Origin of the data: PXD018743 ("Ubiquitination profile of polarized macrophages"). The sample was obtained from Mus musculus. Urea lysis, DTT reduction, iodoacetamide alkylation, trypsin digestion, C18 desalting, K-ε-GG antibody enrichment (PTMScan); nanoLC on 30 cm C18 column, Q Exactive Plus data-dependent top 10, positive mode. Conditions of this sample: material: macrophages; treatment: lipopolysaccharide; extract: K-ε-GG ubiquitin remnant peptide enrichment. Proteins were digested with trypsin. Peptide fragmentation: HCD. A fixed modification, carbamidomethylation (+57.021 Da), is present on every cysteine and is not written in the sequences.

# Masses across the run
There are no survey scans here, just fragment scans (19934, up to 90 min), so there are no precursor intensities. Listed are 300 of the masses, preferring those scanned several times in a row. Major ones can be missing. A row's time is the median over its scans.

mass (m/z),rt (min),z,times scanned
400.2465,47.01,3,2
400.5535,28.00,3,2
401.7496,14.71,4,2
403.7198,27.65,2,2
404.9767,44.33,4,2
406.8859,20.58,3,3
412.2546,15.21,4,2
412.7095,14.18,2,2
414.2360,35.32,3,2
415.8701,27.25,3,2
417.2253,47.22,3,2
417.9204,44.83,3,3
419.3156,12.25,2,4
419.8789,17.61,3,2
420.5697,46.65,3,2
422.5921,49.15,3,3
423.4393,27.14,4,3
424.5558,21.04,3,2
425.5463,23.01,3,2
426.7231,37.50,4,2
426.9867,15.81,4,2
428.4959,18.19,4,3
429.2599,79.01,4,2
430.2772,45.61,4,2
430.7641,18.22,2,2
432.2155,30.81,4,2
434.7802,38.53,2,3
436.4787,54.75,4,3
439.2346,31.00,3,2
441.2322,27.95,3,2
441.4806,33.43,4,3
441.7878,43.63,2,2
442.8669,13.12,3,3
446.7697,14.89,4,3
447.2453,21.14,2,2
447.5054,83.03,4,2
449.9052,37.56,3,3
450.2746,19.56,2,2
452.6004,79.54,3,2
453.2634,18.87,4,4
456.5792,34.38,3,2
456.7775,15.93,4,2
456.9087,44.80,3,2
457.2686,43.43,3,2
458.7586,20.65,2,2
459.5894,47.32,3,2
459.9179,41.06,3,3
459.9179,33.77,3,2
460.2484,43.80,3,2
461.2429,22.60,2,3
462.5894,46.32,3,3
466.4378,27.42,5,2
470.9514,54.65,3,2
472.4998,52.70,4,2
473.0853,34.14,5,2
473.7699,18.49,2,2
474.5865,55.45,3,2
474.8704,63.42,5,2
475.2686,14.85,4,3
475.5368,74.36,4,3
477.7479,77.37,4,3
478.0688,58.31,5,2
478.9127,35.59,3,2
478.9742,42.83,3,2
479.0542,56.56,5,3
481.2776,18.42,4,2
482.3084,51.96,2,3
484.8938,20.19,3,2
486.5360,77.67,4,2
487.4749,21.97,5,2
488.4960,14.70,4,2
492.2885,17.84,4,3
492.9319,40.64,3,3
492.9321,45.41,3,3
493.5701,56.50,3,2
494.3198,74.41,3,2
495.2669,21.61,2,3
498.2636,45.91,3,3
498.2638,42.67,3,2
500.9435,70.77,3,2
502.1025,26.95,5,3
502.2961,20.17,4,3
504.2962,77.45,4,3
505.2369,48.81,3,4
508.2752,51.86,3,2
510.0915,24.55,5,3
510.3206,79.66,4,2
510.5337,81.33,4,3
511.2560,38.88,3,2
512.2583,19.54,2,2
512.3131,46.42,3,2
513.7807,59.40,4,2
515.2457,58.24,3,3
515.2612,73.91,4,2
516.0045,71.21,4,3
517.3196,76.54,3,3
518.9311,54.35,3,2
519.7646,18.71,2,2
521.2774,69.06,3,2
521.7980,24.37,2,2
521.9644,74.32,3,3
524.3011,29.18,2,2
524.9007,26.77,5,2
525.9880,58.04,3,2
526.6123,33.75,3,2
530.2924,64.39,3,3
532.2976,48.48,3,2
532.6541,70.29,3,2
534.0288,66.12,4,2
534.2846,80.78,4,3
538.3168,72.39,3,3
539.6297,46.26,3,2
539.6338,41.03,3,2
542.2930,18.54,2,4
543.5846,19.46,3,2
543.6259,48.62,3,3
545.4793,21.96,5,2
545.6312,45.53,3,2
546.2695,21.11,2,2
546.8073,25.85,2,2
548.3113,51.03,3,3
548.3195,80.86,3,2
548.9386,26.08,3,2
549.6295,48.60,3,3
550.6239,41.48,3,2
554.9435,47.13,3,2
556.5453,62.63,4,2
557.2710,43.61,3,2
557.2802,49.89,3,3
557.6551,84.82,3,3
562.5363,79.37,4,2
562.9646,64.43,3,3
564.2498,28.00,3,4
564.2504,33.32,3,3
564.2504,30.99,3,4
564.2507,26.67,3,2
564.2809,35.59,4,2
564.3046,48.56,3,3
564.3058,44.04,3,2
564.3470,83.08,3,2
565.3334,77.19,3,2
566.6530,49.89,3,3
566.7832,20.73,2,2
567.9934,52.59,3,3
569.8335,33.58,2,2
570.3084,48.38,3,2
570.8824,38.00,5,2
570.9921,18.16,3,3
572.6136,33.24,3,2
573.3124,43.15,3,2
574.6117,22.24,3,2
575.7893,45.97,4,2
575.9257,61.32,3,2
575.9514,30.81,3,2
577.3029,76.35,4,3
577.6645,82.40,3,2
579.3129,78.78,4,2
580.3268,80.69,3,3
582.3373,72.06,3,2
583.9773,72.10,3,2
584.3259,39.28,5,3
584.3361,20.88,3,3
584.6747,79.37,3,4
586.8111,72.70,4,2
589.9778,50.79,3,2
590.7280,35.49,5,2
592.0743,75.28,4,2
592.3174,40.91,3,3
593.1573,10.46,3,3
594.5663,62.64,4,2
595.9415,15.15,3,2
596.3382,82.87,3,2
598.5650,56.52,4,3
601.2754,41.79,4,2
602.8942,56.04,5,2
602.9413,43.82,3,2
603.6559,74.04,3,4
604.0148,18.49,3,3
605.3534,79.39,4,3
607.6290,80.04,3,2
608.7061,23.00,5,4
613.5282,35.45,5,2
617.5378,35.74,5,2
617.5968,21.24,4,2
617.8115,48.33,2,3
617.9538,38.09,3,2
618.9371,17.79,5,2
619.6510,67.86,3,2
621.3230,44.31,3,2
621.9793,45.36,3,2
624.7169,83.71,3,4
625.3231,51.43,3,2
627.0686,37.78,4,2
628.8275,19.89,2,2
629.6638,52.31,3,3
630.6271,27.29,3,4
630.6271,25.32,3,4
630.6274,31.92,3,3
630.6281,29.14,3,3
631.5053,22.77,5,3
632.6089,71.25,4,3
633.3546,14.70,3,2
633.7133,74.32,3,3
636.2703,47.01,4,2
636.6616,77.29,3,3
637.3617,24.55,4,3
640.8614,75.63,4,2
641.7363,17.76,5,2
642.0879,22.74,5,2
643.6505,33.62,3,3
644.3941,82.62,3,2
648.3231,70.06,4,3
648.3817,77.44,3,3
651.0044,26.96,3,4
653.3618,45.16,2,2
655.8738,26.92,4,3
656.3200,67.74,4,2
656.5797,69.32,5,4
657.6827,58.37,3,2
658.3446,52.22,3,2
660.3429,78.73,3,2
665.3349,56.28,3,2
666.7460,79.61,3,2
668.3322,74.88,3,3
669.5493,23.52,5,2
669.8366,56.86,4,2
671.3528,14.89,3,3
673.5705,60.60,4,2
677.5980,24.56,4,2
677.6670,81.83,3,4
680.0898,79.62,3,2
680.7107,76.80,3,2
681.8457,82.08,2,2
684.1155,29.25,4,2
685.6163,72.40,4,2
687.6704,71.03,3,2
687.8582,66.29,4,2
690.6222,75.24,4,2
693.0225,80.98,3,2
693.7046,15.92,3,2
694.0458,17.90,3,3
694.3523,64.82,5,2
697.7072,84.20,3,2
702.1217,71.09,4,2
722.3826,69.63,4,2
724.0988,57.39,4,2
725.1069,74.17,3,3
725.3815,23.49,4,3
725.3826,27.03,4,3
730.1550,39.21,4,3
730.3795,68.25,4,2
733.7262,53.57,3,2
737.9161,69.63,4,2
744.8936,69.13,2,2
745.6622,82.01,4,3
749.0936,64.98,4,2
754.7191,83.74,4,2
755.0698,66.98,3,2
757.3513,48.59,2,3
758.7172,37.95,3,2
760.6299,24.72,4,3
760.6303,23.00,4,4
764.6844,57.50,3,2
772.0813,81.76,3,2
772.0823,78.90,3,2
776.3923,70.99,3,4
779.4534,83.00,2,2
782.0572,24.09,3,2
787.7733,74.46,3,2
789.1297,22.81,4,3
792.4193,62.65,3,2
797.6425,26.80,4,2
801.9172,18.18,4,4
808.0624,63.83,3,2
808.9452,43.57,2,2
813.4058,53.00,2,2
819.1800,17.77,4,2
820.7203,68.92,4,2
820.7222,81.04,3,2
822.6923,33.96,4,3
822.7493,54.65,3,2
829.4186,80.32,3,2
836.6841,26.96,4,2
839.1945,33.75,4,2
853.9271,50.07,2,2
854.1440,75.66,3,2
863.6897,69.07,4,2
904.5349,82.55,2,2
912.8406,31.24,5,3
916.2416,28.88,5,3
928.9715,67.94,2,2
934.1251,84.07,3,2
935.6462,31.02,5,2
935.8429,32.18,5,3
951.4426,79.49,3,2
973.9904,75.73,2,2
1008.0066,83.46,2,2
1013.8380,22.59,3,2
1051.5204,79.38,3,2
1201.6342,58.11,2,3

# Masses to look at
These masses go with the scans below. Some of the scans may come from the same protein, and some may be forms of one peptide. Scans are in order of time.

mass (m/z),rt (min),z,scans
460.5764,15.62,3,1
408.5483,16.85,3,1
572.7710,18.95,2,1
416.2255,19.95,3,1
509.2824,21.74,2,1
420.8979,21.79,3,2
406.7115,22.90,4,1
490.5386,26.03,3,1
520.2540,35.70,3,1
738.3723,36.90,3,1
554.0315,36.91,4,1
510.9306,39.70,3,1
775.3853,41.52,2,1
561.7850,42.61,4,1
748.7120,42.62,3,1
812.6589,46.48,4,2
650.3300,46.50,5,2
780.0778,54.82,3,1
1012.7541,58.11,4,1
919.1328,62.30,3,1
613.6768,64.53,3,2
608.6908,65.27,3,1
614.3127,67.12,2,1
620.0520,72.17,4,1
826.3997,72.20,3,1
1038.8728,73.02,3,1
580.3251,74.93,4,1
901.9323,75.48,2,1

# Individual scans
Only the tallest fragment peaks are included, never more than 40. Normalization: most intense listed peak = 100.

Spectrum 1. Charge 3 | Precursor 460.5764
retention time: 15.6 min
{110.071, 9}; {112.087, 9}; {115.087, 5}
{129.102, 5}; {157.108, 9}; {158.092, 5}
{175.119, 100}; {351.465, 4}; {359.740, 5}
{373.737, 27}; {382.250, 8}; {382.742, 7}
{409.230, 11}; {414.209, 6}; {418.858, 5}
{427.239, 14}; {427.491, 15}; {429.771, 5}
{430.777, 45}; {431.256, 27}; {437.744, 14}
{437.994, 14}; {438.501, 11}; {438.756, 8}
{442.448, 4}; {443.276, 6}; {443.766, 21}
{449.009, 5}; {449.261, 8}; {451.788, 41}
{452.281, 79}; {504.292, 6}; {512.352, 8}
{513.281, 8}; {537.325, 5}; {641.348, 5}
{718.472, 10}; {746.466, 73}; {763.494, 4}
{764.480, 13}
Rank 1: RQEVPEHSK[GG]R (0.99)
From: E3 ubiquitin-protein ligase TRIM41 (Trim41, Q5NCC3)
Identified fragments: 110.07 immonium H; 112.09 immonium R-17; 157.11 y1-18; 158.09 y1-17; 175.12 y1; 414.21 b3; 504.29 y3; 513.28 b4; 641.35 y4

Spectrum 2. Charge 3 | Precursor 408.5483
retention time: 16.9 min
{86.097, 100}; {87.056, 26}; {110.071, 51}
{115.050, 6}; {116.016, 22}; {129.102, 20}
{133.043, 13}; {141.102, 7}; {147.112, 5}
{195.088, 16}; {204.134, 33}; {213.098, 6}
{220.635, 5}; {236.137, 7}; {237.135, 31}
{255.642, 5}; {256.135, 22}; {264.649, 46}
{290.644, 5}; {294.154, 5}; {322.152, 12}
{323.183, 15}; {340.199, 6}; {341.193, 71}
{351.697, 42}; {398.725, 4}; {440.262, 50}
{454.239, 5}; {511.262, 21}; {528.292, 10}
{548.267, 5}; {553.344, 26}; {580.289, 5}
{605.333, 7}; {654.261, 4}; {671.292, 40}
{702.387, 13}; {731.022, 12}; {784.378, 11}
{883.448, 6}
Rank 1: PK[GG]NGCIVHGK (0.99)
From: E3 ubiquitin-protein ligase Mdm2 (Mdm2, P23804)
Identified fragments: 86.10 immonium L/I; 87.06 immonium N; 110.07 immonium H; 129.10 y1-18; 133.04 immonium C(cam); 147.11 y1; 195.09 int(HG); 204.13 y2; 220.64 y4^2; 237.14 int(VH); 256.14 b4^2; 294.15 int(VHG); 323.18 y3-18; 340.20 b2; 341.19 y3; 440.26 y4; 454.24 b3; 511.26 b4; 553.34 y5; 654.26 b5-17; 671.29 b5; 784.38 b6; 883.45 b7

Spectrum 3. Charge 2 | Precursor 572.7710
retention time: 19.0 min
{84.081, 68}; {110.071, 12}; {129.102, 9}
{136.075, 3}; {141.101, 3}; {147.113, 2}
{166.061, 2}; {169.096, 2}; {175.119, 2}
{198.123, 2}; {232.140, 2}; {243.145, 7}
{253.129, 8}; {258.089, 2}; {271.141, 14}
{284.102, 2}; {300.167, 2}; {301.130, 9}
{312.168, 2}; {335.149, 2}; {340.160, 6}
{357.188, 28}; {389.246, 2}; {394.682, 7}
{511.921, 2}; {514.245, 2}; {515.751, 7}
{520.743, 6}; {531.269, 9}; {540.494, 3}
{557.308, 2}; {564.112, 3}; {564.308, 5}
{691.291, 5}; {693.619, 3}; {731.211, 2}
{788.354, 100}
Rank 1: NK[GG]PCPVCR (0.99)
From: E3 ubiquitin-protein ligase Mdm2 (Mdm2, P23804)
Identified fragments: 175.12 y1; 258.09 int(PC); 335.15 y2; 340.16 b2-17; 357.19 b2; 394.68 y6^2; 514.25 y4-17; 515.75 y7^2; 531.27 y4; 788.35 y6

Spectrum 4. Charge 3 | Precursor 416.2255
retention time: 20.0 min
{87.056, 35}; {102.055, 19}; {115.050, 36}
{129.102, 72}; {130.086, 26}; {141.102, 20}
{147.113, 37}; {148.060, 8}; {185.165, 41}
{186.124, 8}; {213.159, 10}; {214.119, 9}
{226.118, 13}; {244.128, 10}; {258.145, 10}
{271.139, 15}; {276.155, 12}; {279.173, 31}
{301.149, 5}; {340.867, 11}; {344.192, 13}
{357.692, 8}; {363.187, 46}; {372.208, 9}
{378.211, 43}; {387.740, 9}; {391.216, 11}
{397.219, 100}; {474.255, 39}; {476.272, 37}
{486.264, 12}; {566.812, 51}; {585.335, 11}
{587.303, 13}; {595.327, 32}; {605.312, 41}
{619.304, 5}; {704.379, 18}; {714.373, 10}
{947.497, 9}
Rank 1: GK[GG]DKVEISEK (0.70); GKDK[GG]VEISEK (0.25)
Positional isomers that this scan does not fully resolve.
From: E3 ubiquitin-protein ligase Mdm2 (Mdm2, P23804)
Identified fragments for the leading candidate: 102.06 immonium E; 129.10 y1-18; 130.09 y1-17; 147.11 y1; 258.15 y2-18; 276.16 y2; 363.19 y3; 397.22 y9^3; 474.26 y8^2; 476.27 y4; 486.26 b8^2; 585.34 int(K[GG]DKV); 587.30 y5-18; 595.33 y9^2; 605.31 y5; 704.38 y6; 947.50 y8

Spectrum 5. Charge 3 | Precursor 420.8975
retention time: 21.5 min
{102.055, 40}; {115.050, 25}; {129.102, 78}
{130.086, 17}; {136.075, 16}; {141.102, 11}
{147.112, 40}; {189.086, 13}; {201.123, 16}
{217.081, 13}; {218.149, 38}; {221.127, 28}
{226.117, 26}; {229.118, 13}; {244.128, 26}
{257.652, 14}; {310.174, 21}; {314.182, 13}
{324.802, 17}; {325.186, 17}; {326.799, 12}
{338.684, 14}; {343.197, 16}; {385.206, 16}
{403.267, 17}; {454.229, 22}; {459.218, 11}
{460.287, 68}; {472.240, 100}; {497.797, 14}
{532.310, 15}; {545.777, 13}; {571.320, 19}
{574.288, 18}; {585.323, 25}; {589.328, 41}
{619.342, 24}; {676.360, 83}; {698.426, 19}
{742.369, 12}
Rank 1: DKVEISEK[GG]AK (0.99)
From: E3 ubiquitin-protein ligase Mdm2 (Mdm2, P23804)
Identified fragments: 102.06 immonium E; 129.10 y1-18; 130.09 y1-17; 147.11 y1; 189.09 int(SE-28); 201.12 y2-17; 217.08 int(SE); 218.15 y2; 226.12 b2-18; 229.12 int(VE); 244.13 b2; 314.18 int(K[GG]A); 325.19 b3-18; 338.68 y5^2; 343.20 b3; 454.23 b4-18; 459.22 int(SEK[GG]); 460.29 y3; 472.24 b4; 571.32 y4-18; 585.32 b5; 589.33 y4; 676.36 y5

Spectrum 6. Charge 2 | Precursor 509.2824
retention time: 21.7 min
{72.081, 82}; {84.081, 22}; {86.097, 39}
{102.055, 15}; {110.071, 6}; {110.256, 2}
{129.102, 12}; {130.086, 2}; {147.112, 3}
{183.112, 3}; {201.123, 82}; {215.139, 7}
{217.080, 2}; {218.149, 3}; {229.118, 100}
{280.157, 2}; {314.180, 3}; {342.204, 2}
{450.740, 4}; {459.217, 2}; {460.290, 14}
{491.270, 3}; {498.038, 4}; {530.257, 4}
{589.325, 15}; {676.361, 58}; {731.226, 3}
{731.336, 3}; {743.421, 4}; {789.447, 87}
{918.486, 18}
Compared with scan 5, this peptide measures about 243.12 Da lighter. Recurring here: scan 5's y1, y2, y3, y4 and y5. Moved by the same mass: that scan's b4 to 229.12 (b2 here), b5 to 342.20 (b3 here).
Rank 1: VEISEK[GG]AK (0.99)
From: E3 ubiquitin-protein ligase Mdm2 (Mdm2, P23804)
Identified fragments: 72.08 immonium V; 84.08 immonium K-17; 86.10 immonium L/I; 102.06 immonium E; 129.10 y1-18; 130.09 y1-17; 147.11 y1; 201.12 a2; 217.08 int(SE); 218.15 y2; 229.12 b2; 314.18 int(K[GG]A); 342.20 b3; 450.74 y7-18^2; 459.22 int(SEK[GG]); 460.29 y3; 530.26 int(SEK[GG]A); 589.33 y4; 676.36 y5; 789.45 y6; 918.49 y7

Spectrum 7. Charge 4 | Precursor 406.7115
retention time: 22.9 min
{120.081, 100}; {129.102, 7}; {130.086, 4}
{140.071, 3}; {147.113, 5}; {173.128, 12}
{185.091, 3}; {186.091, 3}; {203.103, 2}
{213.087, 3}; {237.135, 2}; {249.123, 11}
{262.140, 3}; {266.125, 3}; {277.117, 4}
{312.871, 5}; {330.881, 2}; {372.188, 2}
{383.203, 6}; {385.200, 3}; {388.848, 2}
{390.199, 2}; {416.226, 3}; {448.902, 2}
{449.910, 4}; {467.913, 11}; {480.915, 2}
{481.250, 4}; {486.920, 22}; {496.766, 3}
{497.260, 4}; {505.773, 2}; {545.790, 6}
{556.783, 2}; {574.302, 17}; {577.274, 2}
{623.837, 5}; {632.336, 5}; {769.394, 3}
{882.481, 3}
Rank 1: FETVHQIHK[GG]QDK (0.99)
From: 55 kDa erythrocyte membrane protein (Mpp1, P70290)
Identified fragments: 120.08 immonium F; 129.10 y1-18; 130.09 y1-17; 147.11 y1; 237.14 int(VH); 249.12 a2; 262.14 y2; 266.13 int(HQ); 277.12 b2; 372.19 y3-18; 383.20 y8^3; 385.20 y5^2; 390.20 y3; 416.23 y9^3; 449.91 y10^3; 496.77 y7-18^2; 497.26 y7-17^2; 505.77 y7^2; 574.30 y8^2; 623.84 y9^2; 632.34 y4; 769.39 y5; 882.48 y6

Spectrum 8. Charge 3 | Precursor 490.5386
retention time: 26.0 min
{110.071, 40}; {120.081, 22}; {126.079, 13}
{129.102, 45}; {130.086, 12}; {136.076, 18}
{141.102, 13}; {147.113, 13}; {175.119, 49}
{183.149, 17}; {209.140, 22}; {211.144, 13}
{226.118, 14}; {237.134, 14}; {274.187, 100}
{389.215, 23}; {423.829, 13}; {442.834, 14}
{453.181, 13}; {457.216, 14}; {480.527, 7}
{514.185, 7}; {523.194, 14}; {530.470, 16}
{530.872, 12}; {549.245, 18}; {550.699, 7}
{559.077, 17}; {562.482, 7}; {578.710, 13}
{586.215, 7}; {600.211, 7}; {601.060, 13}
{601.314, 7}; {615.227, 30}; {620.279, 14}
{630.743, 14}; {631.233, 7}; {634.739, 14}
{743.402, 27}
Rank 1: not identified

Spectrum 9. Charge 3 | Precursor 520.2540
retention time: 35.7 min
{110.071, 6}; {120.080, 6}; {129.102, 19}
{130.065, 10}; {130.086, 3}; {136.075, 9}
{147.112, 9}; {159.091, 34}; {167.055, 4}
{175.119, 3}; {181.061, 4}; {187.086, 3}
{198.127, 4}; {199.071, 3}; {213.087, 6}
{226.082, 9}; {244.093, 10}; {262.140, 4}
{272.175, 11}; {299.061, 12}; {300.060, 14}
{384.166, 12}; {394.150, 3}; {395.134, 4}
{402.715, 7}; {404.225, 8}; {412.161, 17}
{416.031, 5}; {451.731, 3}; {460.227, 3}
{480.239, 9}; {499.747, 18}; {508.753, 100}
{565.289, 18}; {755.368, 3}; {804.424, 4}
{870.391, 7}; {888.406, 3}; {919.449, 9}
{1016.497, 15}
Rank 1: ENWLPDDK[GG]GKDK (0.55); ENWLPDDKGK[GG]DK (0.45)
Positional isomers that this scan does not fully resolve.
From: E3 ubiquitin-protein ligase Mdm2 (Mdm2, P23804)
Identified fragments for the leading candidate: 129.10 y1-18; 130.09 y1-17; 147.11 y1; 159.09 immonium W; 213.09 int(PD); 226.08 b2-18; 244.09 b2; 262.14 y2; 402.72 y6^2; 412.16 b3-18; 460.23 y7^2; 499.75 y8-18^2; 508.75 y8^2; 565.29 y9^2; 755.37 int(PDDK[GG]GK); 804.42 y6; 919.45 y7; 1016.50 y8

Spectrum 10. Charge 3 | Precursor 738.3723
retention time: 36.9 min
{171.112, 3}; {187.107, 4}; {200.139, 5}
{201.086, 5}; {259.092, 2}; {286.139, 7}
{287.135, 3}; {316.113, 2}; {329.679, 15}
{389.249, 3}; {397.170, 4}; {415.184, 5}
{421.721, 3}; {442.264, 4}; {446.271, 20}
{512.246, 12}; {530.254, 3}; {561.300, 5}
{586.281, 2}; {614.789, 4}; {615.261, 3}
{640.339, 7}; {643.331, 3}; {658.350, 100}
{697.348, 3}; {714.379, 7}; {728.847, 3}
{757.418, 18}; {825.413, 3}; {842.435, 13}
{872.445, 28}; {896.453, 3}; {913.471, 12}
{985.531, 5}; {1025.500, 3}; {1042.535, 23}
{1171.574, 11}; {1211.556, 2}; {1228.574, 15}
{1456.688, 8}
Rank 1: AKLENSAQAEEGLDVPDGK[GG]K (0.99)
From: E3 ubiquitin-protein ligase Mdm2 (Mdm2, P23804)
Identified fragments: 171.11 int(GL); 200.14 b2; 201.09 int(AE); 259.09 int(EE); 286.14 int(GLD); 287.14 int(SAQ); 316.11 int(EEG); 329.68 y5^2; 389.25 y2; 415.18 int(EGLD); 421.72 b8^2; 442.26 b4; 446.27 y3; 512.25 int(PDGK[GG]); 561.30 y4; 586.28 b11^2; 614.79 b12^2; 640.34 y5-18; 658.35 y5; 697.35 b7-17; 714.38 b7; 728.85 b14^2; 757.42 y6; 825.41 b8-17; 842.44 b8; 872.45 y7; 896.45 b9-17; 913.47 b9; 985.53 y8; 1211.56 b12-17; 1228.57 b12; 1456.69 b14

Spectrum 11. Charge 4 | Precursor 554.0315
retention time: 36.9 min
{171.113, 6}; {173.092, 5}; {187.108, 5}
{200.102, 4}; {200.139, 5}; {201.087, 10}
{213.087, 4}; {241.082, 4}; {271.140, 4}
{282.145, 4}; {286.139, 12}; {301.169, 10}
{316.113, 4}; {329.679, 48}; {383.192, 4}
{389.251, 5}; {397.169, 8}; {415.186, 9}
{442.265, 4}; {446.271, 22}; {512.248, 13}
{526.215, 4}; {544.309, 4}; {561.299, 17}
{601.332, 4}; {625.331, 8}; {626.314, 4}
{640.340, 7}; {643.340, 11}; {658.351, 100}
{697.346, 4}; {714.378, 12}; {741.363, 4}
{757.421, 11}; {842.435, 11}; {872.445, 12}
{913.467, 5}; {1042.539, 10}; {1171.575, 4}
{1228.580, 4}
The same neutral mass as scan 10, at another charge and at about the same time. Recurring here: that scan's b12, y2, y3, y4, y5, y5^2, y6 and y7.
Rank 1: AKLENSAQAEEGLDVPDGK[GG]K (0.99)
From: E3 ubiquitin-protein ligase Mdm2 (Mdm2, P23804)
Identified fragments: 171.11 int(GL); 173.09 int(AE-28); 200.10 int(AQ); 200.14 b2; 201.09 int(AE); 213.09 int(PD); 271.14 int(AQA); 286.14 int(GLD); 316.11 int(EEG); 329.68 y5^2; 389.25 y2; 442.27 b4; 446.27 y3; 512.25 int(PDGK[GG]); 561.30 y4; 625.33 b6-18; 626.31 b6-17; 640.34 y5-18; 643.34 b6; 658.35 y5; 697.35 b7-17; 714.38 b7; 741.36 y13-18^2; 757.42 y6; 842.44 b8; 872.45 y7; 913.47 b9; 1228.58 b12

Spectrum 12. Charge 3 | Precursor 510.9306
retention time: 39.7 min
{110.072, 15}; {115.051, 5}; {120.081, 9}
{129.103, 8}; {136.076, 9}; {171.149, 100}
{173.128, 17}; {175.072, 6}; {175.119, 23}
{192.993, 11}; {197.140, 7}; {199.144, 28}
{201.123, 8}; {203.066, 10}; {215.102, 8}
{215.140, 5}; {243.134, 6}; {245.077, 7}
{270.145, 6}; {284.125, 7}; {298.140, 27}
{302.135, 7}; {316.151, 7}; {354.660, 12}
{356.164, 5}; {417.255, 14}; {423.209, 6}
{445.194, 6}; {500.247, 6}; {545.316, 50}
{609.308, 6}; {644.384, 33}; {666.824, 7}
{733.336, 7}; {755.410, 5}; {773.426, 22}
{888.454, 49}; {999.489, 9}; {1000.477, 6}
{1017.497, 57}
Rank 1: VVDSIEDEVQK[GG]R (0.99)
From: Phenylalanine--tRNA ligase alpha subunit (Farsa, Q8C0C7)
Identified fragments: 171.15 a2; 173.13 int(SI-28); 175.07 int(DS-28); 175.12 y1; 199.14 b2; 201.12 int(SI); 203.07 int(DS); 215.10 int(VD); 215.14 int(IE-28); 243.13 int(IE); 245.08 int(ED); 284.13 int(VDS-18); 298.14 int(DSI-18); 302.14 int(VDS); 316.15 int(DSI); 417.26 y2; 445.19 int(DSIE); 500.25 y7-18^2; 545.32 y3; 609.31 y9^2; 644.38 y4; 666.82 y10^2; 755.41 y5-18; 773.43 y5; 888.45 y6; 999.49 y7-18; 1000.48 y7-17; 1017.50 y7

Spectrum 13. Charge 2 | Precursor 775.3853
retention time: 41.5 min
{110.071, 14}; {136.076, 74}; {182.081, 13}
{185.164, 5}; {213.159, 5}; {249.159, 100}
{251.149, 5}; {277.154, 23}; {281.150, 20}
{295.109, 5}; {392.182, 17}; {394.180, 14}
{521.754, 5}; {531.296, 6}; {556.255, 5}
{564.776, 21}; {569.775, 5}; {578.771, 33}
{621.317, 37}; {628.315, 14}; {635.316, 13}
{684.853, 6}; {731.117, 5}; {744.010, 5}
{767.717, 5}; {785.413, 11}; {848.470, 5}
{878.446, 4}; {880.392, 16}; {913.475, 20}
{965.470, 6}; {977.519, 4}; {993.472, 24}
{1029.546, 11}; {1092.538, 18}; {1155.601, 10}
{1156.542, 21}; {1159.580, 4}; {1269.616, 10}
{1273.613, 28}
Rank 1: LYDEK[GG]QQHIVY (0.99)
From: E3 ubiquitin-protein ligase Mdm2 (Mdm2, P23804)
Identified fragments: 110.07 immonium H; 136.08 immonium Y; 182.08 y1; 185.16 int(IV-28); 213.16 int(IV); 249.16 a2; 251.15 int(HI); 277.15 b2; 281.15 y2; 392.18 b3; 531.30 y4; 569.78 b8-18^2; 578.77 b8^2; 628.32 y9-18^2; 635.32 b9^2; 684.85 b10^2; 1029.55 y7; 1156.54 b8; 1269.62 b9; 1273.61 y9

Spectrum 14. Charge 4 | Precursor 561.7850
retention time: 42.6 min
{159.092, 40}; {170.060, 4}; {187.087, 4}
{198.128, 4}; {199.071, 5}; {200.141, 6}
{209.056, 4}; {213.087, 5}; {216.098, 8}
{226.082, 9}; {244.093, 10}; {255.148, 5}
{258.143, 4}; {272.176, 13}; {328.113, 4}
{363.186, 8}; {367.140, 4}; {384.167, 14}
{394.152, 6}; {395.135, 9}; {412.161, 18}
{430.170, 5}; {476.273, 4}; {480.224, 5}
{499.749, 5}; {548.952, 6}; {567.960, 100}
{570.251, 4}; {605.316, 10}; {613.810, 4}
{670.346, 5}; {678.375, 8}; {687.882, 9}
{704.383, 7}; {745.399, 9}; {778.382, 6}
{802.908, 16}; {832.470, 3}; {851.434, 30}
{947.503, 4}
Rank 1: ENWLPDDK[GG]GKDKVEISEK (0.70); ENWLPDDKGK[GG]DKVEISEK (0.25)
Positional isomers that this scan does not fully resolve.
From: E3 ubiquitin-protein ligase Mdm2 (Mdm2, P23804)
Identified fragments for the leading candidate: 159.09 immonium W; 213.09 int(PD); 216.10 a2; 226.08 b2-18; 244.09 b2; 258.14 y2-18; 328.11 int(PDD); 363.19 y3; 412.16 b3-18; 430.17 b3; 476.27 y4; 567.96 y14^3; 570.25 int(PDDK[GG]); 605.32 y5; 687.88 y11^2; 704.38 y6; 745.40 y12^2; 802.91 y13^2; 832.47 y7; 851.43 y14^2; 947.50 y8

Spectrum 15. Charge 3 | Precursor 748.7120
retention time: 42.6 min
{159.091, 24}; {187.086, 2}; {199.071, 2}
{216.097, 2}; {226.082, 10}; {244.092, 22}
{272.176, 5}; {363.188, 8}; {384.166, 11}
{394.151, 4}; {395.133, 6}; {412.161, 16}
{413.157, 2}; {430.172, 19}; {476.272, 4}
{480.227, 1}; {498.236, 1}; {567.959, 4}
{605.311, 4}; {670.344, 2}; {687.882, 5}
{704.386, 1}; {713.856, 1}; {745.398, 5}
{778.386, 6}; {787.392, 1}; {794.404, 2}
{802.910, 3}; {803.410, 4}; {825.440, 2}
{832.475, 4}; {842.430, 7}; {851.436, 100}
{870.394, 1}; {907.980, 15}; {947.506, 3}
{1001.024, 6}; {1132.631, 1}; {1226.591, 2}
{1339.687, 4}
Rank 1: ENWLPDDK[GG]GKDKVEISEK (0.90); ENWLPDDKGK[GG]DKVEISEK (0.05)
Positional isomers that this scan does not fully resolve.
From: E3 ubiquitin-protein ligase Mdm2 (Mdm2, P23804)
Identified fragments for the leading candidate: 159.09 immonium W; 216.10 a2; 226.08 b2-18; 244.09 b2; 363.19 y3; 412.16 b3-18; 430.17 b3; 476.27 y4; 605.31 y5; 687.88 y11^2; 704.39 y6; 745.40 y12^2; 794.40 y13-17^2; 802.91 y13^2; 803.41 y13^2 iso1; 832.48 y7; 842.43 y14-18^2; 851.44 y14^2; 907.98 y15^2; 947.51 y8; 1001.02 y16^2; 1132.63 y10

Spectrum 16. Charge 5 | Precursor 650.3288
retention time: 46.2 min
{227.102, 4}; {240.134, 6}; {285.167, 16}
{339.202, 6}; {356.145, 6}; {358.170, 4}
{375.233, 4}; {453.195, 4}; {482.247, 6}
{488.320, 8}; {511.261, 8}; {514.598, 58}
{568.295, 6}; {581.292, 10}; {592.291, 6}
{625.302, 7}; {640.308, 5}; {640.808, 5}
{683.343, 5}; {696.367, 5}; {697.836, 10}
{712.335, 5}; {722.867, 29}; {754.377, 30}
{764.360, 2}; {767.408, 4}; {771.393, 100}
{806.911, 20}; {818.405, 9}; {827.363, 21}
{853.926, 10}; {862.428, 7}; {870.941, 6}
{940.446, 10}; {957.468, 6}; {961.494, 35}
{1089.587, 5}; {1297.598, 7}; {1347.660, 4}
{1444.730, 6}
Rank 1: RQPEGGSDLK[GG]DPLQAPPEEKPSSSDLISR (0.99)
From: E3 ubiquitin-protein ligase Mdm2 (Mdm2, P23804)
Identified fragments: 227.10 int(PE); 285.17 b2; 339.20 int(PLQ); 356.15 int(PEE); 358.17 int(K[GG]D); 375.23 y3; 453.20 int(PPEE); 482.25 y13^3; 488.32 y4; 511.26 b4; 514.60 y14^3; 581.29 int(PPEEK); 625.30 b6; 640.31 b11-18^2; 640.81 b11-18^2 iso1; 697.84 b12^2; 712.34 b7; 722.87 y13^2; 754.38 b13^2; 771.39 y14^2; 806.91 y15^2; 818.41 b14^2; 827.36 b8; 853.93 b15^2; 862.43 y16-17^2; 870.94 y16^2; 940.45 b9; 961.49 y9; 1089.59 y10; 1444.73 y13

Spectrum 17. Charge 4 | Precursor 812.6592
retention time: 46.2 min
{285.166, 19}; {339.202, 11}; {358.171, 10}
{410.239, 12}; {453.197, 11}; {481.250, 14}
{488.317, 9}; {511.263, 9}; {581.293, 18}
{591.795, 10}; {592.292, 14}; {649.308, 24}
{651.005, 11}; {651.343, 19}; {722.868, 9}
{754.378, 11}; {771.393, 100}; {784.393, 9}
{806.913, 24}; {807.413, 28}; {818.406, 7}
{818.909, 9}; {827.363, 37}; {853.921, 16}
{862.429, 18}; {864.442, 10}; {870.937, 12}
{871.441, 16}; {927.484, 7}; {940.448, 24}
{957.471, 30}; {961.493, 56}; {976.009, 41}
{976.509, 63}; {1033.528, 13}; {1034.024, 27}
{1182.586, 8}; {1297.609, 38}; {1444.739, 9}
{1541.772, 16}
The same neutral mass as scan 16, at another charge and at about the same time. The peaks in common include scan 16's b14^2, b15^2, y4, y9, y13^2, y14^2, y15^2 and y16^2.
Rank 1: RQPEGGSDLK[GG]DPLQAPPEEKPSSSDLISR (0.99)
From: E3 ubiquitin-protein ligase Mdm2 (Mdm2, P23804)
Identified fragments: 285.17 b2; 339.20 int(PLQ); 358.17 int(K[GG]D); 410.24 int(PLQA); 453.20 int(PPEE); 481.25 y9^2; 488.32 y4; 511.26 b4; 581.29 int(PPEEK); 591.80 b10^2; 592.29 b10^2 iso1; 649.31 b11^2; 651.01 y18^3; 651.34 y18^3 iso1; 722.87 y13^2; 754.38 b13^2; 771.39 y14^2; 806.91 y15^2; 807.41 y15^2 iso1; 818.41 b14^2; 818.91 b14^2 iso1; 827.36 b8; 853.92 b15^2; 862.43 y16-17^2; 864.44 y8; 870.94 y16^2; 871.44 y16^2 iso1; 927.48 y17^2; 940.45 b9; 961.49 y9; 976.01 y18^2; 976.51 y18^2 iso1; 1033.53 y19^2; 1034.02 y19^2 iso1; 1182.59 b10; 1297.61 b11; 1541.77 y14

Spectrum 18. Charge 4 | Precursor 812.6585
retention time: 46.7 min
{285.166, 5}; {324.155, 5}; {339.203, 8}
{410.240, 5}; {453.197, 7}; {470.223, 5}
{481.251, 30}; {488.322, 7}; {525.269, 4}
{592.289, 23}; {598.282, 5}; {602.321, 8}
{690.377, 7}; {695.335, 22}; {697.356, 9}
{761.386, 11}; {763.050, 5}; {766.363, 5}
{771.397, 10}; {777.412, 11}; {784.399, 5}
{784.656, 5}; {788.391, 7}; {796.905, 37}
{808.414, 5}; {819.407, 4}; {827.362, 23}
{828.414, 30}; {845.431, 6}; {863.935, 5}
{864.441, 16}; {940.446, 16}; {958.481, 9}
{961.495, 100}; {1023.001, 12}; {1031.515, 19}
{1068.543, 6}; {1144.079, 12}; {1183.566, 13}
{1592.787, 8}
The same neutral mass as scan 16, at another charge. A modification may sit on another residue here, which would move the fragments between the two sites. Shared peaks include that scan's b2, b8, b9, y4 and y9.
Rank 1: RQPEGGSDLKDPLQAPPEEK[GG]PSSSDLISR (0.99)
From: E3 ubiquitin-protein ligase Mdm2 (Mdm2, P23804)
Identified fragments: 285.17 b2; 324.16 int(PPE); 339.20 int(PLQ); 410.24 int(PLQA); 453.20 int(PPEE); 481.25 y9^2; 488.32 y4; 592.29 b11^2; 598.28 int(PEEK[GG]); 602.32 y10^2; 690.38 y6; 695.34 int(PPEEK[GG]); 697.36 b13^2; 761.39 b14^2; 763.05 b20^3; 777.41 y7; 788.39 b15-17^2; 796.91 b15^2; 819.41 y14-18^2; 827.36 b8; 828.41 y14^2; 845.43 b16^2; 863.94 y15^2; 864.44 y8; 940.45 b9; 958.48 b18^2; 961.50 y9; 1023.00 b19^2; 1068.54 b10; 1144.08 b20^2; 1183.57 b11; 1592.79 b15

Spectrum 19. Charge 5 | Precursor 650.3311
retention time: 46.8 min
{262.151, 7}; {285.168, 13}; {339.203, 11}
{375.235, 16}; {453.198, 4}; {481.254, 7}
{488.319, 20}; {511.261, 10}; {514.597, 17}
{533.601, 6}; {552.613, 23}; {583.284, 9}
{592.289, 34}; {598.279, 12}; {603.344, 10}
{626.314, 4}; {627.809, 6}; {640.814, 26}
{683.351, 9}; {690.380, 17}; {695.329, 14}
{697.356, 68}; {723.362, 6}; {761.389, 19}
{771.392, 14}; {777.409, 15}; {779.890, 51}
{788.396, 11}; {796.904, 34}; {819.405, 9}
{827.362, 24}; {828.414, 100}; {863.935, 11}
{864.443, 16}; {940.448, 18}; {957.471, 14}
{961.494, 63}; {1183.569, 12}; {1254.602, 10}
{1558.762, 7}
Same neutral mass as scan 17, at another charge. A modification may sit on another residue here, which would move the fragments between the two sites. The peaks in common include that scan's b2, b4, b8, b9, y4, y8, y9 and y9^2.
Rank 1: RQPEGGSDLKDPLQAPPEEK[GG]PSSSDLISR (0.99)
From: E3 ubiquitin-protein ligase Mdm2 (Mdm2, P23804)
Identified fragments: 262.15 y2; 285.17 b2; 339.20 int(PLQ); 375.24 y3; 453.20 int(PPEE); 481.25 y9^2; 488.32 y4; 511.26 b4; 552.61 y14^3; 583.28 b11-18^2; 592.29 b11^2; 598.28 int(PEEK[GG]); 603.34 y5; 640.81 b12^2; 690.38 y6; 697.36 b13^2; 761.39 b14^2; 777.41 y7; 779.89 y13^2; 788.40 b15-17^2; 796.90 b15^2; 819.41 y14-18^2; 827.36 b8; 828.41 y14^2; 863.94 y15^2; 864.44 y8; 940.45 b9; 961.49 y9; 1183.57 b11; 1558.76 y13

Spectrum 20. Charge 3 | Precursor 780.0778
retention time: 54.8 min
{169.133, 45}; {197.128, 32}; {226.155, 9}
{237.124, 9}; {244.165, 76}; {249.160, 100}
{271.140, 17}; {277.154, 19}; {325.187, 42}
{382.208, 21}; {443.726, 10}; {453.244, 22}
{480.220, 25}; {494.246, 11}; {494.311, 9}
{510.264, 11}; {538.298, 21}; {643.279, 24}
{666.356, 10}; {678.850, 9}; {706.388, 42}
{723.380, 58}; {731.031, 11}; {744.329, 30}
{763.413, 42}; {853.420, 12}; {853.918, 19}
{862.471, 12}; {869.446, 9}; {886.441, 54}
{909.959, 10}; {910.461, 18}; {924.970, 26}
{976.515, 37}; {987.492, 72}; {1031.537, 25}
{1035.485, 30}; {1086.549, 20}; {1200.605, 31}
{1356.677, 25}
Rank 1: YIPVQQGPVGVNVTYGGDHIPK (0.99)
From: Filamin-A (Flna, Q8BTM8)
Identified fragments: 169.13 int(PV-28); 197.13 int(PV); 226.16 y2-18; 244.17 y2; 249.16 a2; 271.14 int(GVN); 277.15 b2; 325.19 int(PVQ); 382.21 int(QGPV); 443.73 y8^2; 453.24 int(PVQQ); 494.25 y9^2; 494.31 y4; 510.26 int(PVQQG); 666.36 y6; 678.85 y13^2; 723.38 y7; 869.45 y17^2; 886.44 y8; 924.97 y18-17^2; 987.49 y9; 1031.54 y20^2; 1086.55 y10; 1200.61 y11; 1356.68 y13

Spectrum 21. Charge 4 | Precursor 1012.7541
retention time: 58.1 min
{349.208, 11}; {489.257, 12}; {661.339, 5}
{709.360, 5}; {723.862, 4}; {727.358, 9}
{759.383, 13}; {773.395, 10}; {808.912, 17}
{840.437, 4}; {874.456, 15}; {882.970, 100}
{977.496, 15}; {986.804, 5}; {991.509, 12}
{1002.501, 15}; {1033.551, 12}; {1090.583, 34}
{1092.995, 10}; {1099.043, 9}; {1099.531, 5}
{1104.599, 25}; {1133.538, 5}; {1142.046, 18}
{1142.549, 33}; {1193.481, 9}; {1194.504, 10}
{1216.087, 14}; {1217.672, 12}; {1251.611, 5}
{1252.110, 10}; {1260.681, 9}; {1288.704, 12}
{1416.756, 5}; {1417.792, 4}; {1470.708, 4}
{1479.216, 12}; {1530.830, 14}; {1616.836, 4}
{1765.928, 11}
Rank 1: not identified

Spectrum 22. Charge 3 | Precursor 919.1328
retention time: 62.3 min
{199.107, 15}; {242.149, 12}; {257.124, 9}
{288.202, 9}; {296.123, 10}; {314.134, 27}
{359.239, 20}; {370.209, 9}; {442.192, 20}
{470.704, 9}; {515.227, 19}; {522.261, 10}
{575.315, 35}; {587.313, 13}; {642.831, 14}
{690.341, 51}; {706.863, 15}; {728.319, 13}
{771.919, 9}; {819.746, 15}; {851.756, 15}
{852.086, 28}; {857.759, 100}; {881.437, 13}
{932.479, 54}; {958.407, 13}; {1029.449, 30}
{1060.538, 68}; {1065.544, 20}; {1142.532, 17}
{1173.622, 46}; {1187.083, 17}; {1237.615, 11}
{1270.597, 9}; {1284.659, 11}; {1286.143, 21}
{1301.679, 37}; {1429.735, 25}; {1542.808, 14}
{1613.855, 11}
Rank 1: IAPTDQGTQTEALQQLQK[GG]DSEAIR (0.99)
From: 55 kDa erythrocyte membrane protein (Mpp1, P70290)
Identified fragments: 199.11 int(PT); 242.15 int(LQ); 257.12 int(QQ); 288.20 y2; 296.12 int(PTD-18); 314.13 int(PTD); 359.24 y3; 370.21 int(LQQ); 442.19 int(PTDQ); 522.26 y8-17^2; 575.32 y5; 587.31 y9^2; 642.83 y10-17^2; 690.34 y6; 706.86 y11-17^2; 771.92 y12^2; 857.76 y22^3; 881.44 y23^3; 932.48 y7; 1060.54 y8; 1065.54 y18^2; 1142.53 b11; 1173.62 y9; 1187.08 y20^2; 1237.62 y21^2; 1284.66 y10-17; 1286.14 y22^2; 1301.68 y10; 1429.74 y11; 1542.81 y12; 1613.86 y13

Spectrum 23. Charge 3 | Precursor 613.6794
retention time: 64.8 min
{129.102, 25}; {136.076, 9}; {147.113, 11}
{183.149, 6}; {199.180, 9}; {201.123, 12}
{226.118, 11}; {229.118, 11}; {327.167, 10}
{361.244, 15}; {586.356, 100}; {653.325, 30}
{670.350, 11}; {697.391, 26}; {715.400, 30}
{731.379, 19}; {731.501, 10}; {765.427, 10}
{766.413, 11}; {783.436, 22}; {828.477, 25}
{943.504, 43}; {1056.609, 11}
Rank 1: QDK[GG]IAILDIEPQTLK (0.99)
From: 55 kDa erythrocyte membrane protein (Mpp1, P70290)
Identified fragments: 129.10 y1-18; 147.11 y1; 201.12 int(LD-28); 226.12 int(PQ); 229.12 int(LD); 327.17 b5-17^2; 361.24 y3; 586.36 y5; 653.33 b5-17; 670.35 b5; 697.39 y6-18; 715.40 y6; 731.38 b12-17^2; 765.43 b6-18; 766.41 b6-17; 783.44 b6; 828.48 y7; 943.50 y8; 1056.61 y9

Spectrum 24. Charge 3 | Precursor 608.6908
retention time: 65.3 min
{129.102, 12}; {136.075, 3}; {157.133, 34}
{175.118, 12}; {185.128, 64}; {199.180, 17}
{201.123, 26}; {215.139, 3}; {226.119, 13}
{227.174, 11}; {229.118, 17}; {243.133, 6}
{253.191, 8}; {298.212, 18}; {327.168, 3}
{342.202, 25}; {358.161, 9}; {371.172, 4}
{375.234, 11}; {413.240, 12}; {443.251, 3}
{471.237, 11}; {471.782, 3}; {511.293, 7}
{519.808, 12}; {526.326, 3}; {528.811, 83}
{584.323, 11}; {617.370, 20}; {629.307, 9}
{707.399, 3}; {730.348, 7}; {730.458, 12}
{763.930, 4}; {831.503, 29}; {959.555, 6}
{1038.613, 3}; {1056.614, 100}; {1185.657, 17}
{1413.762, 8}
Rank 1: IAILDIEPQTLK[GG]TVR (0.99)
From: 55 kDa erythrocyte membrane protein (Mpp1, P70290)
Identified fragments: 157.13 a2; 175.12 y1; 185.13 b2; 199.18 int(IL-28); 201.12 int(TV); 215.14 int(TL); 226.12 int(PQ); 227.17 int(IL); 229.12 int(LD); 243.13 int(IE); 298.21 b3; 327.17 int(PQT); 342.20 int(ILD); 358.16 int(DIE); 375.23 y3; 413.24 int(AILD); 519.81 y8-18^2; 526.33 b5; 528.81 y8^2; 584.32 y9-18^2; 617.37 y4; 730.46 y5; 763.93 y12^2; 831.50 y6; 959.56 y7; 1038.61 y8-18; 1056.61 y8; 1185.66 y9; 1413.76 y11

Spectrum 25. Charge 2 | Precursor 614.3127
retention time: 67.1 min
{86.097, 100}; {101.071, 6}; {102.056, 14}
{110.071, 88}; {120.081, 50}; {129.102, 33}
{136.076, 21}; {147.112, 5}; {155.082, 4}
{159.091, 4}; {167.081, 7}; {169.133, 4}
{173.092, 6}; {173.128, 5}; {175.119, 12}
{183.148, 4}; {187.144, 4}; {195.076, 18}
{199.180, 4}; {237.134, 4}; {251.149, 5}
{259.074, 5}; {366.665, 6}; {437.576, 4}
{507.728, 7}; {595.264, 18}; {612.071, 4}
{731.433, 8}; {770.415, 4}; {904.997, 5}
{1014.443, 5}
Rank 1: no peptide assigned

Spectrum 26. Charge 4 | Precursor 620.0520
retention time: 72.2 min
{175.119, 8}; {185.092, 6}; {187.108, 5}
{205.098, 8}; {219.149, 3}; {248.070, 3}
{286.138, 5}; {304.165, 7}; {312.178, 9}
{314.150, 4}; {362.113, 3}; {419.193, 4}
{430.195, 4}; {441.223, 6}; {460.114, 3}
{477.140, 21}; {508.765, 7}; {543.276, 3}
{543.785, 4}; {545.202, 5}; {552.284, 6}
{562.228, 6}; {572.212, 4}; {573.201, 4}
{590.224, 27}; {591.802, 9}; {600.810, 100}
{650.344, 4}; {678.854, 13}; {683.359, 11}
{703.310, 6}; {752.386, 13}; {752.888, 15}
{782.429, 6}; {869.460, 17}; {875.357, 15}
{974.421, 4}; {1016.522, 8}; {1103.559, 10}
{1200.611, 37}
Rank 1: CSNDLLGDVFGVPSFSVK[GG]EHR (0.99)
From: E3 ubiquitin-protein ligase Mdm2 (Mdm2, P23804)
Identified fragments: 175.12 y1; 185.09 int(PS); 187.11 int(SV); 205.10 int(FG); 248.07 b2; 286.14 int(LGD); 304.17 int(VFG); 312.18 y2; 362.11 b3; 419.19 int(GDVF); 430.20 int(SNDL); 441.22 y3; 460.11 b4-17; 477.14 b4; 508.77 y7^2; 543.28 y8-18^2; 552.28 y8^2; 562.23 a5; 572.21 b5-18; 573.20 b5-17; 590.22 b5; 591.80 y9-18^2; 600.81 y9^2; 650.34 y10^2; 678.85 y11^2; 683.36 y4; 703.31 b6; 752.39 y12^2; 752.89 y12^2 iso1; 782.43 y5; 869.46 y6; 875.36 b8; 974.42 b9; 1016.52 y7; 1103.56 y8; 1200.61 y9

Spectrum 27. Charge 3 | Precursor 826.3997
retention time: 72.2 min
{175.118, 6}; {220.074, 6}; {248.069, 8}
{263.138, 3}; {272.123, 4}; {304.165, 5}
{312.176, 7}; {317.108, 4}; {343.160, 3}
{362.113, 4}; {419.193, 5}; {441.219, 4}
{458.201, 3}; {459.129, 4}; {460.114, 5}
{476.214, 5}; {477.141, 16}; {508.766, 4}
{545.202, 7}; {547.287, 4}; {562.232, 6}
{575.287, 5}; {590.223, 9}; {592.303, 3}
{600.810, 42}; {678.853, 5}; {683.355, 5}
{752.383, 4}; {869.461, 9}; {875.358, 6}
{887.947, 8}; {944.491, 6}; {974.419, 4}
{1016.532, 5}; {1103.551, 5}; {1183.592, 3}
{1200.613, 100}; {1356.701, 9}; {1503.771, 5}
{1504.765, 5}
Same neutral mass as scan 26, at another charge and at about the same time. Shared peaks include scan 26's y6, y7, y7^2, y8, y9, y9^2, y11^2 and y12^2.
Rank 1: CSNDLLGDVFGVPSFSVK[GG]EHR (0.99)
From: E3 ubiquitin-protein ligase Mdm2 (Mdm2, P23804)
Identified fragments: 175.12 y1; 220.07 a2; 248.07 b2; 272.12 int(GDV); 304.17 int(VFG); 312.18 y2; 317.11 int(SND); 343.16 int(NDL); 362.11 b3; 419.19 int(GDVF); 441.22 y3; 459.13 b4-18; 460.11 b4-17; 477.14 b4; 508.77 y7^2; 562.23 a5; 590.22 b5; 592.30 y9-17^2; 600.81 y9^2; 678.85 y11^2; 683.36 y4; 752.38 y12^2; 869.46 y6; 875.36 b8; 887.95 y15^2; 944.49 y16^2; 974.42 b9; 1016.53 y7; 1103.55 y8; 1183.59 y9-17; 1200.61 y9; 1356.70 y11; 1503.77 y12; 1504.77 y12 iso1

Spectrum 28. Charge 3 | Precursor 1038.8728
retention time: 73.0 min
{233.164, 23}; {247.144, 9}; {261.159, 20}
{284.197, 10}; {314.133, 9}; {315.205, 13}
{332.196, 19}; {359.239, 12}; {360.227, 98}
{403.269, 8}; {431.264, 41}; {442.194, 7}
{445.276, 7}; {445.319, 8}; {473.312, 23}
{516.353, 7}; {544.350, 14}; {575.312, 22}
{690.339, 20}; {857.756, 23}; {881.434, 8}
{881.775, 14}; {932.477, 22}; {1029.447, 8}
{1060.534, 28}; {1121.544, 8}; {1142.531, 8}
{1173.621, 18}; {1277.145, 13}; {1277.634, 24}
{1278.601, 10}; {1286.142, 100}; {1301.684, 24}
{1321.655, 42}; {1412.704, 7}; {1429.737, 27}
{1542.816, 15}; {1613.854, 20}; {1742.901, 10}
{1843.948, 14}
Against scan 22, this peptide measures about 359.22 Da heavier. Recurring here: scan 22's y7, y8, y9, y10, y11, y12, y13 and y22^2.
Rank 1: IVFIAPTDQGTQTEALQQLQK[GG]DSEAIR (0.98)
From: 55 kDa erythrocyte membrane protein (Mpp1, P70290)
Identified fragments: 233.16 int(FI-28); 247.14 int(VF); 261.16 int(FI); 314.13 int(PTD); 332.20 int(FIA); 359.24 y3; 360.23 b3; 431.26 int(VFIA); 442.19 int(PTDQ); 445.32 a4; 473.31 b4; 516.35 a5; 544.35 b5; 575.31 y5; 690.34 y6; 932.48 y7; 1060.53 y8; 1173.62 y9; 1277.15 y22-18^2; 1277.63 y22-17^2; 1286.14 y22^2; 1301.68 y10; 1321.66 y23^2; 1412.70 y11-17; 1429.74 y11; 1542.82 y12; 1613.85 y13; 1742.90 y14; 1843.95 y15

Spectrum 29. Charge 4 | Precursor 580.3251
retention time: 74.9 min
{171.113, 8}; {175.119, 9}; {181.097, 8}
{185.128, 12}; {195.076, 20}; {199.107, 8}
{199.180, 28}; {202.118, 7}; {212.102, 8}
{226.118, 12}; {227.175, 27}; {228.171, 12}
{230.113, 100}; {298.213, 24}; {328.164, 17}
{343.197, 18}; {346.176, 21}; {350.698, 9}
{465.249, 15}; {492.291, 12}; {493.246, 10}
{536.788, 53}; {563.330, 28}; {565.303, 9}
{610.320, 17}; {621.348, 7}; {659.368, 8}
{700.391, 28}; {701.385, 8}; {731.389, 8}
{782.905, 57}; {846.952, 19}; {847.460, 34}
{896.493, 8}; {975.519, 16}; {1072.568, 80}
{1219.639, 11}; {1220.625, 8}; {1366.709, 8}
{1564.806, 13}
Rank 1: TQIIAVKPTFFPQFHAFGLR (0.99)
From: SWI/SNF-related matrix-associated actin-dependent regulator of chromatin subfamily A-like protein 1 (Smarcal1, Q8BJL0)
Identified fragments: 171.11 int(AV); 175.12 y1; 181.10 int(PT-18); 185.13 int(IA); 199.11 int(PT); 199.18 int(II-28); 202.12 a2; 212.10 b2-18; 226.12 int(PQ); 227.18 int(II); 228.17 int(VK); 230.11 b2; 298.21 int(IIA); 328.16 int(PTF-18); 343.20 b3; 346.18 int(PTF); 350.70 y6^2; 492.29 y4; 493.25 int(PTFF); 536.79 y9^2; 563.33 y5; 610.32 y10^2; 659.37 y17^3; 700.39 y6; 782.91 y13^2; 846.95 y14^2; 847.46 y7; 896.49 y15^2; 975.52 y8; 1072.57 y9; 1219.64 y10; 1366.71 y11; 1564.81 y13

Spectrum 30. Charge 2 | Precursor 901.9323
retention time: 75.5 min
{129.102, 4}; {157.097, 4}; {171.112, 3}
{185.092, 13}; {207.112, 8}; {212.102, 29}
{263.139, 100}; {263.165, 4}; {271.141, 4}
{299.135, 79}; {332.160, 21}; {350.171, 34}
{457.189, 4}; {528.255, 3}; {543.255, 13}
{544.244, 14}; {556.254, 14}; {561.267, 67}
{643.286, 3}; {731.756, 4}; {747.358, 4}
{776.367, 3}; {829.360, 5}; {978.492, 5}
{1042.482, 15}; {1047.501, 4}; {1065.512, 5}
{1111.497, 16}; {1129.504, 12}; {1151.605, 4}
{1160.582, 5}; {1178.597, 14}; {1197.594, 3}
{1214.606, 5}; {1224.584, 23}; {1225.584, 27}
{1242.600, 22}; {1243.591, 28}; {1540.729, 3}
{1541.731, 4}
Rank 1: HTAM[Oxidation]VSWGGVSIPNSPF (0.99)
From: Filamin-A (Flna, Q8BTM8)
Identified fragments: 129.10 int(GV-28); 157.10 int(GV); 185.09 int(SP); 212.10 int(PN); 263.14 y2; 299.14 int(PNS); 332.16 y3-18; 350.17 y3; 457.19 b4; 543.26 y5-18; 544.24 y5-17; 556.25 b5; 561.27 y5; 643.29 b6; 829.36 b7; 1042.48 b10; 1065.51 b11-64; 1111.50 b11-18; 1129.50 b11; 1160.58 y11; 1178.60 b12-64; 1214.61 a12; 1224.58 b12-18; 1225.58 b12-18 iso1; 1242.60 b12; 1540.73 b15; 1541.73 b15 iso1

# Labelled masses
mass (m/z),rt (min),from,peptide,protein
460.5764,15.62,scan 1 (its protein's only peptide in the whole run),RQEVPEHSK[GG]R,Trim41 (rests on one peptide)
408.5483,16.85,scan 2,PK[GG]NGCIVHGK,Mdm2
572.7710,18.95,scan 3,NK[GG]PCPVCR,Mdm2
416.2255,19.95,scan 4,GK[GG]DKVEISEK (site uncertain),Mdm2
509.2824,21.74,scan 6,VEISEK[GG]AK,Mdm2
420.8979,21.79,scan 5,DKVEISEK[GG]AK,Mdm2
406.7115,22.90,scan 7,FETVHQIHK[GG]QDK,Mpp1
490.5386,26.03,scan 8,not assigned,-
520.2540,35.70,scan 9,ENWLPDDK[GG]GKDK (site uncertain),Mdm2
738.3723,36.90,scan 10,AKLENSAQAEEGLDVPDGK[GG]K,Mdm2
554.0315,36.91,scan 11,AKLENSAQAEEGLDVPDGK[GG]K,Mdm2
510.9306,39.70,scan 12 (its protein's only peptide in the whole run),VVDSIEDEVQK[GG]R,Farsa (rests on one peptide)
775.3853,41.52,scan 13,LYDEK[GG]QQHIVY,Mdm2
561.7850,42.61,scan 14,ENWLPDDK[GG]GKDKVEISEK (site uncertain),Mdm2
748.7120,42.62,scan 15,ENWLPDDK[GG]GKDKVEISEK (site uncertain),Mdm2
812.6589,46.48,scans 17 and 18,RQPEGGSDLK[GG]DPLQAPPEEKPSSSDLISR,Mdm2
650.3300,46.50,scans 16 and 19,RQPEGGSDLKDPLQAPPEEK[GG]PSSSDLISR,Mdm2
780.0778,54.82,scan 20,YIPVQQGPVGVNVTYGGDHIPK,Flna
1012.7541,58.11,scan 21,not assigned,-
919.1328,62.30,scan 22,IAPTDQGTQTEALQQLQK[GG]DSEAIR,Mpp1
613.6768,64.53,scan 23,QDK[GG]IAILDIEPQTLK,Mpp1
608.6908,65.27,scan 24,IAILDIEPQTLK[GG]TVR,Mpp1
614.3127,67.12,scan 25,not assigned,-
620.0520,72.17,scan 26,CSNDLLGDVFGVPSFSVK[GG]EHR,Mdm2
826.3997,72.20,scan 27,CSNDLLGDVFGVPSFSVK[GG]EHR,Mdm2
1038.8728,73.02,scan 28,IVFIAPTDQGTQTEALQQLQK[GG]DSEAIR,Mpp1
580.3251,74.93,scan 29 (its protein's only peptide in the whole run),TQIIAVKPTFFPQFHAFGLR,Smarcal1 (rests on one peptide)
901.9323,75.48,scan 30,HTAM[Oxidation]VSWGGVSIPNSPF,Flna

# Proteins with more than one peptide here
- Scans 2, 3, 4, 5, 6, 9, 10, 11, 13, 14, 15, 16, 17, 18, 19, 26 and 27: 11 peptides of E3 ubiquitin-protein ligase Mdm2 (Mdm2, P23804). These scans cover residues 66-97, 124-152, 325-362, 443-452 and 470-477 of its 489 residues.
- Scans 7, 22, 23, 24 and 28: 5 peptides of 55 kDa erythrocyte membrane protein (Mpp1, P70290). These scans cover residues 363-389 and 397-423 of its 466 residues.
- Scans 20 and 30: 2 peptides of Filamin-A (Flna, Q8BTM8). These scans cover residues 743-759 and 937-958 of its 2647 residues.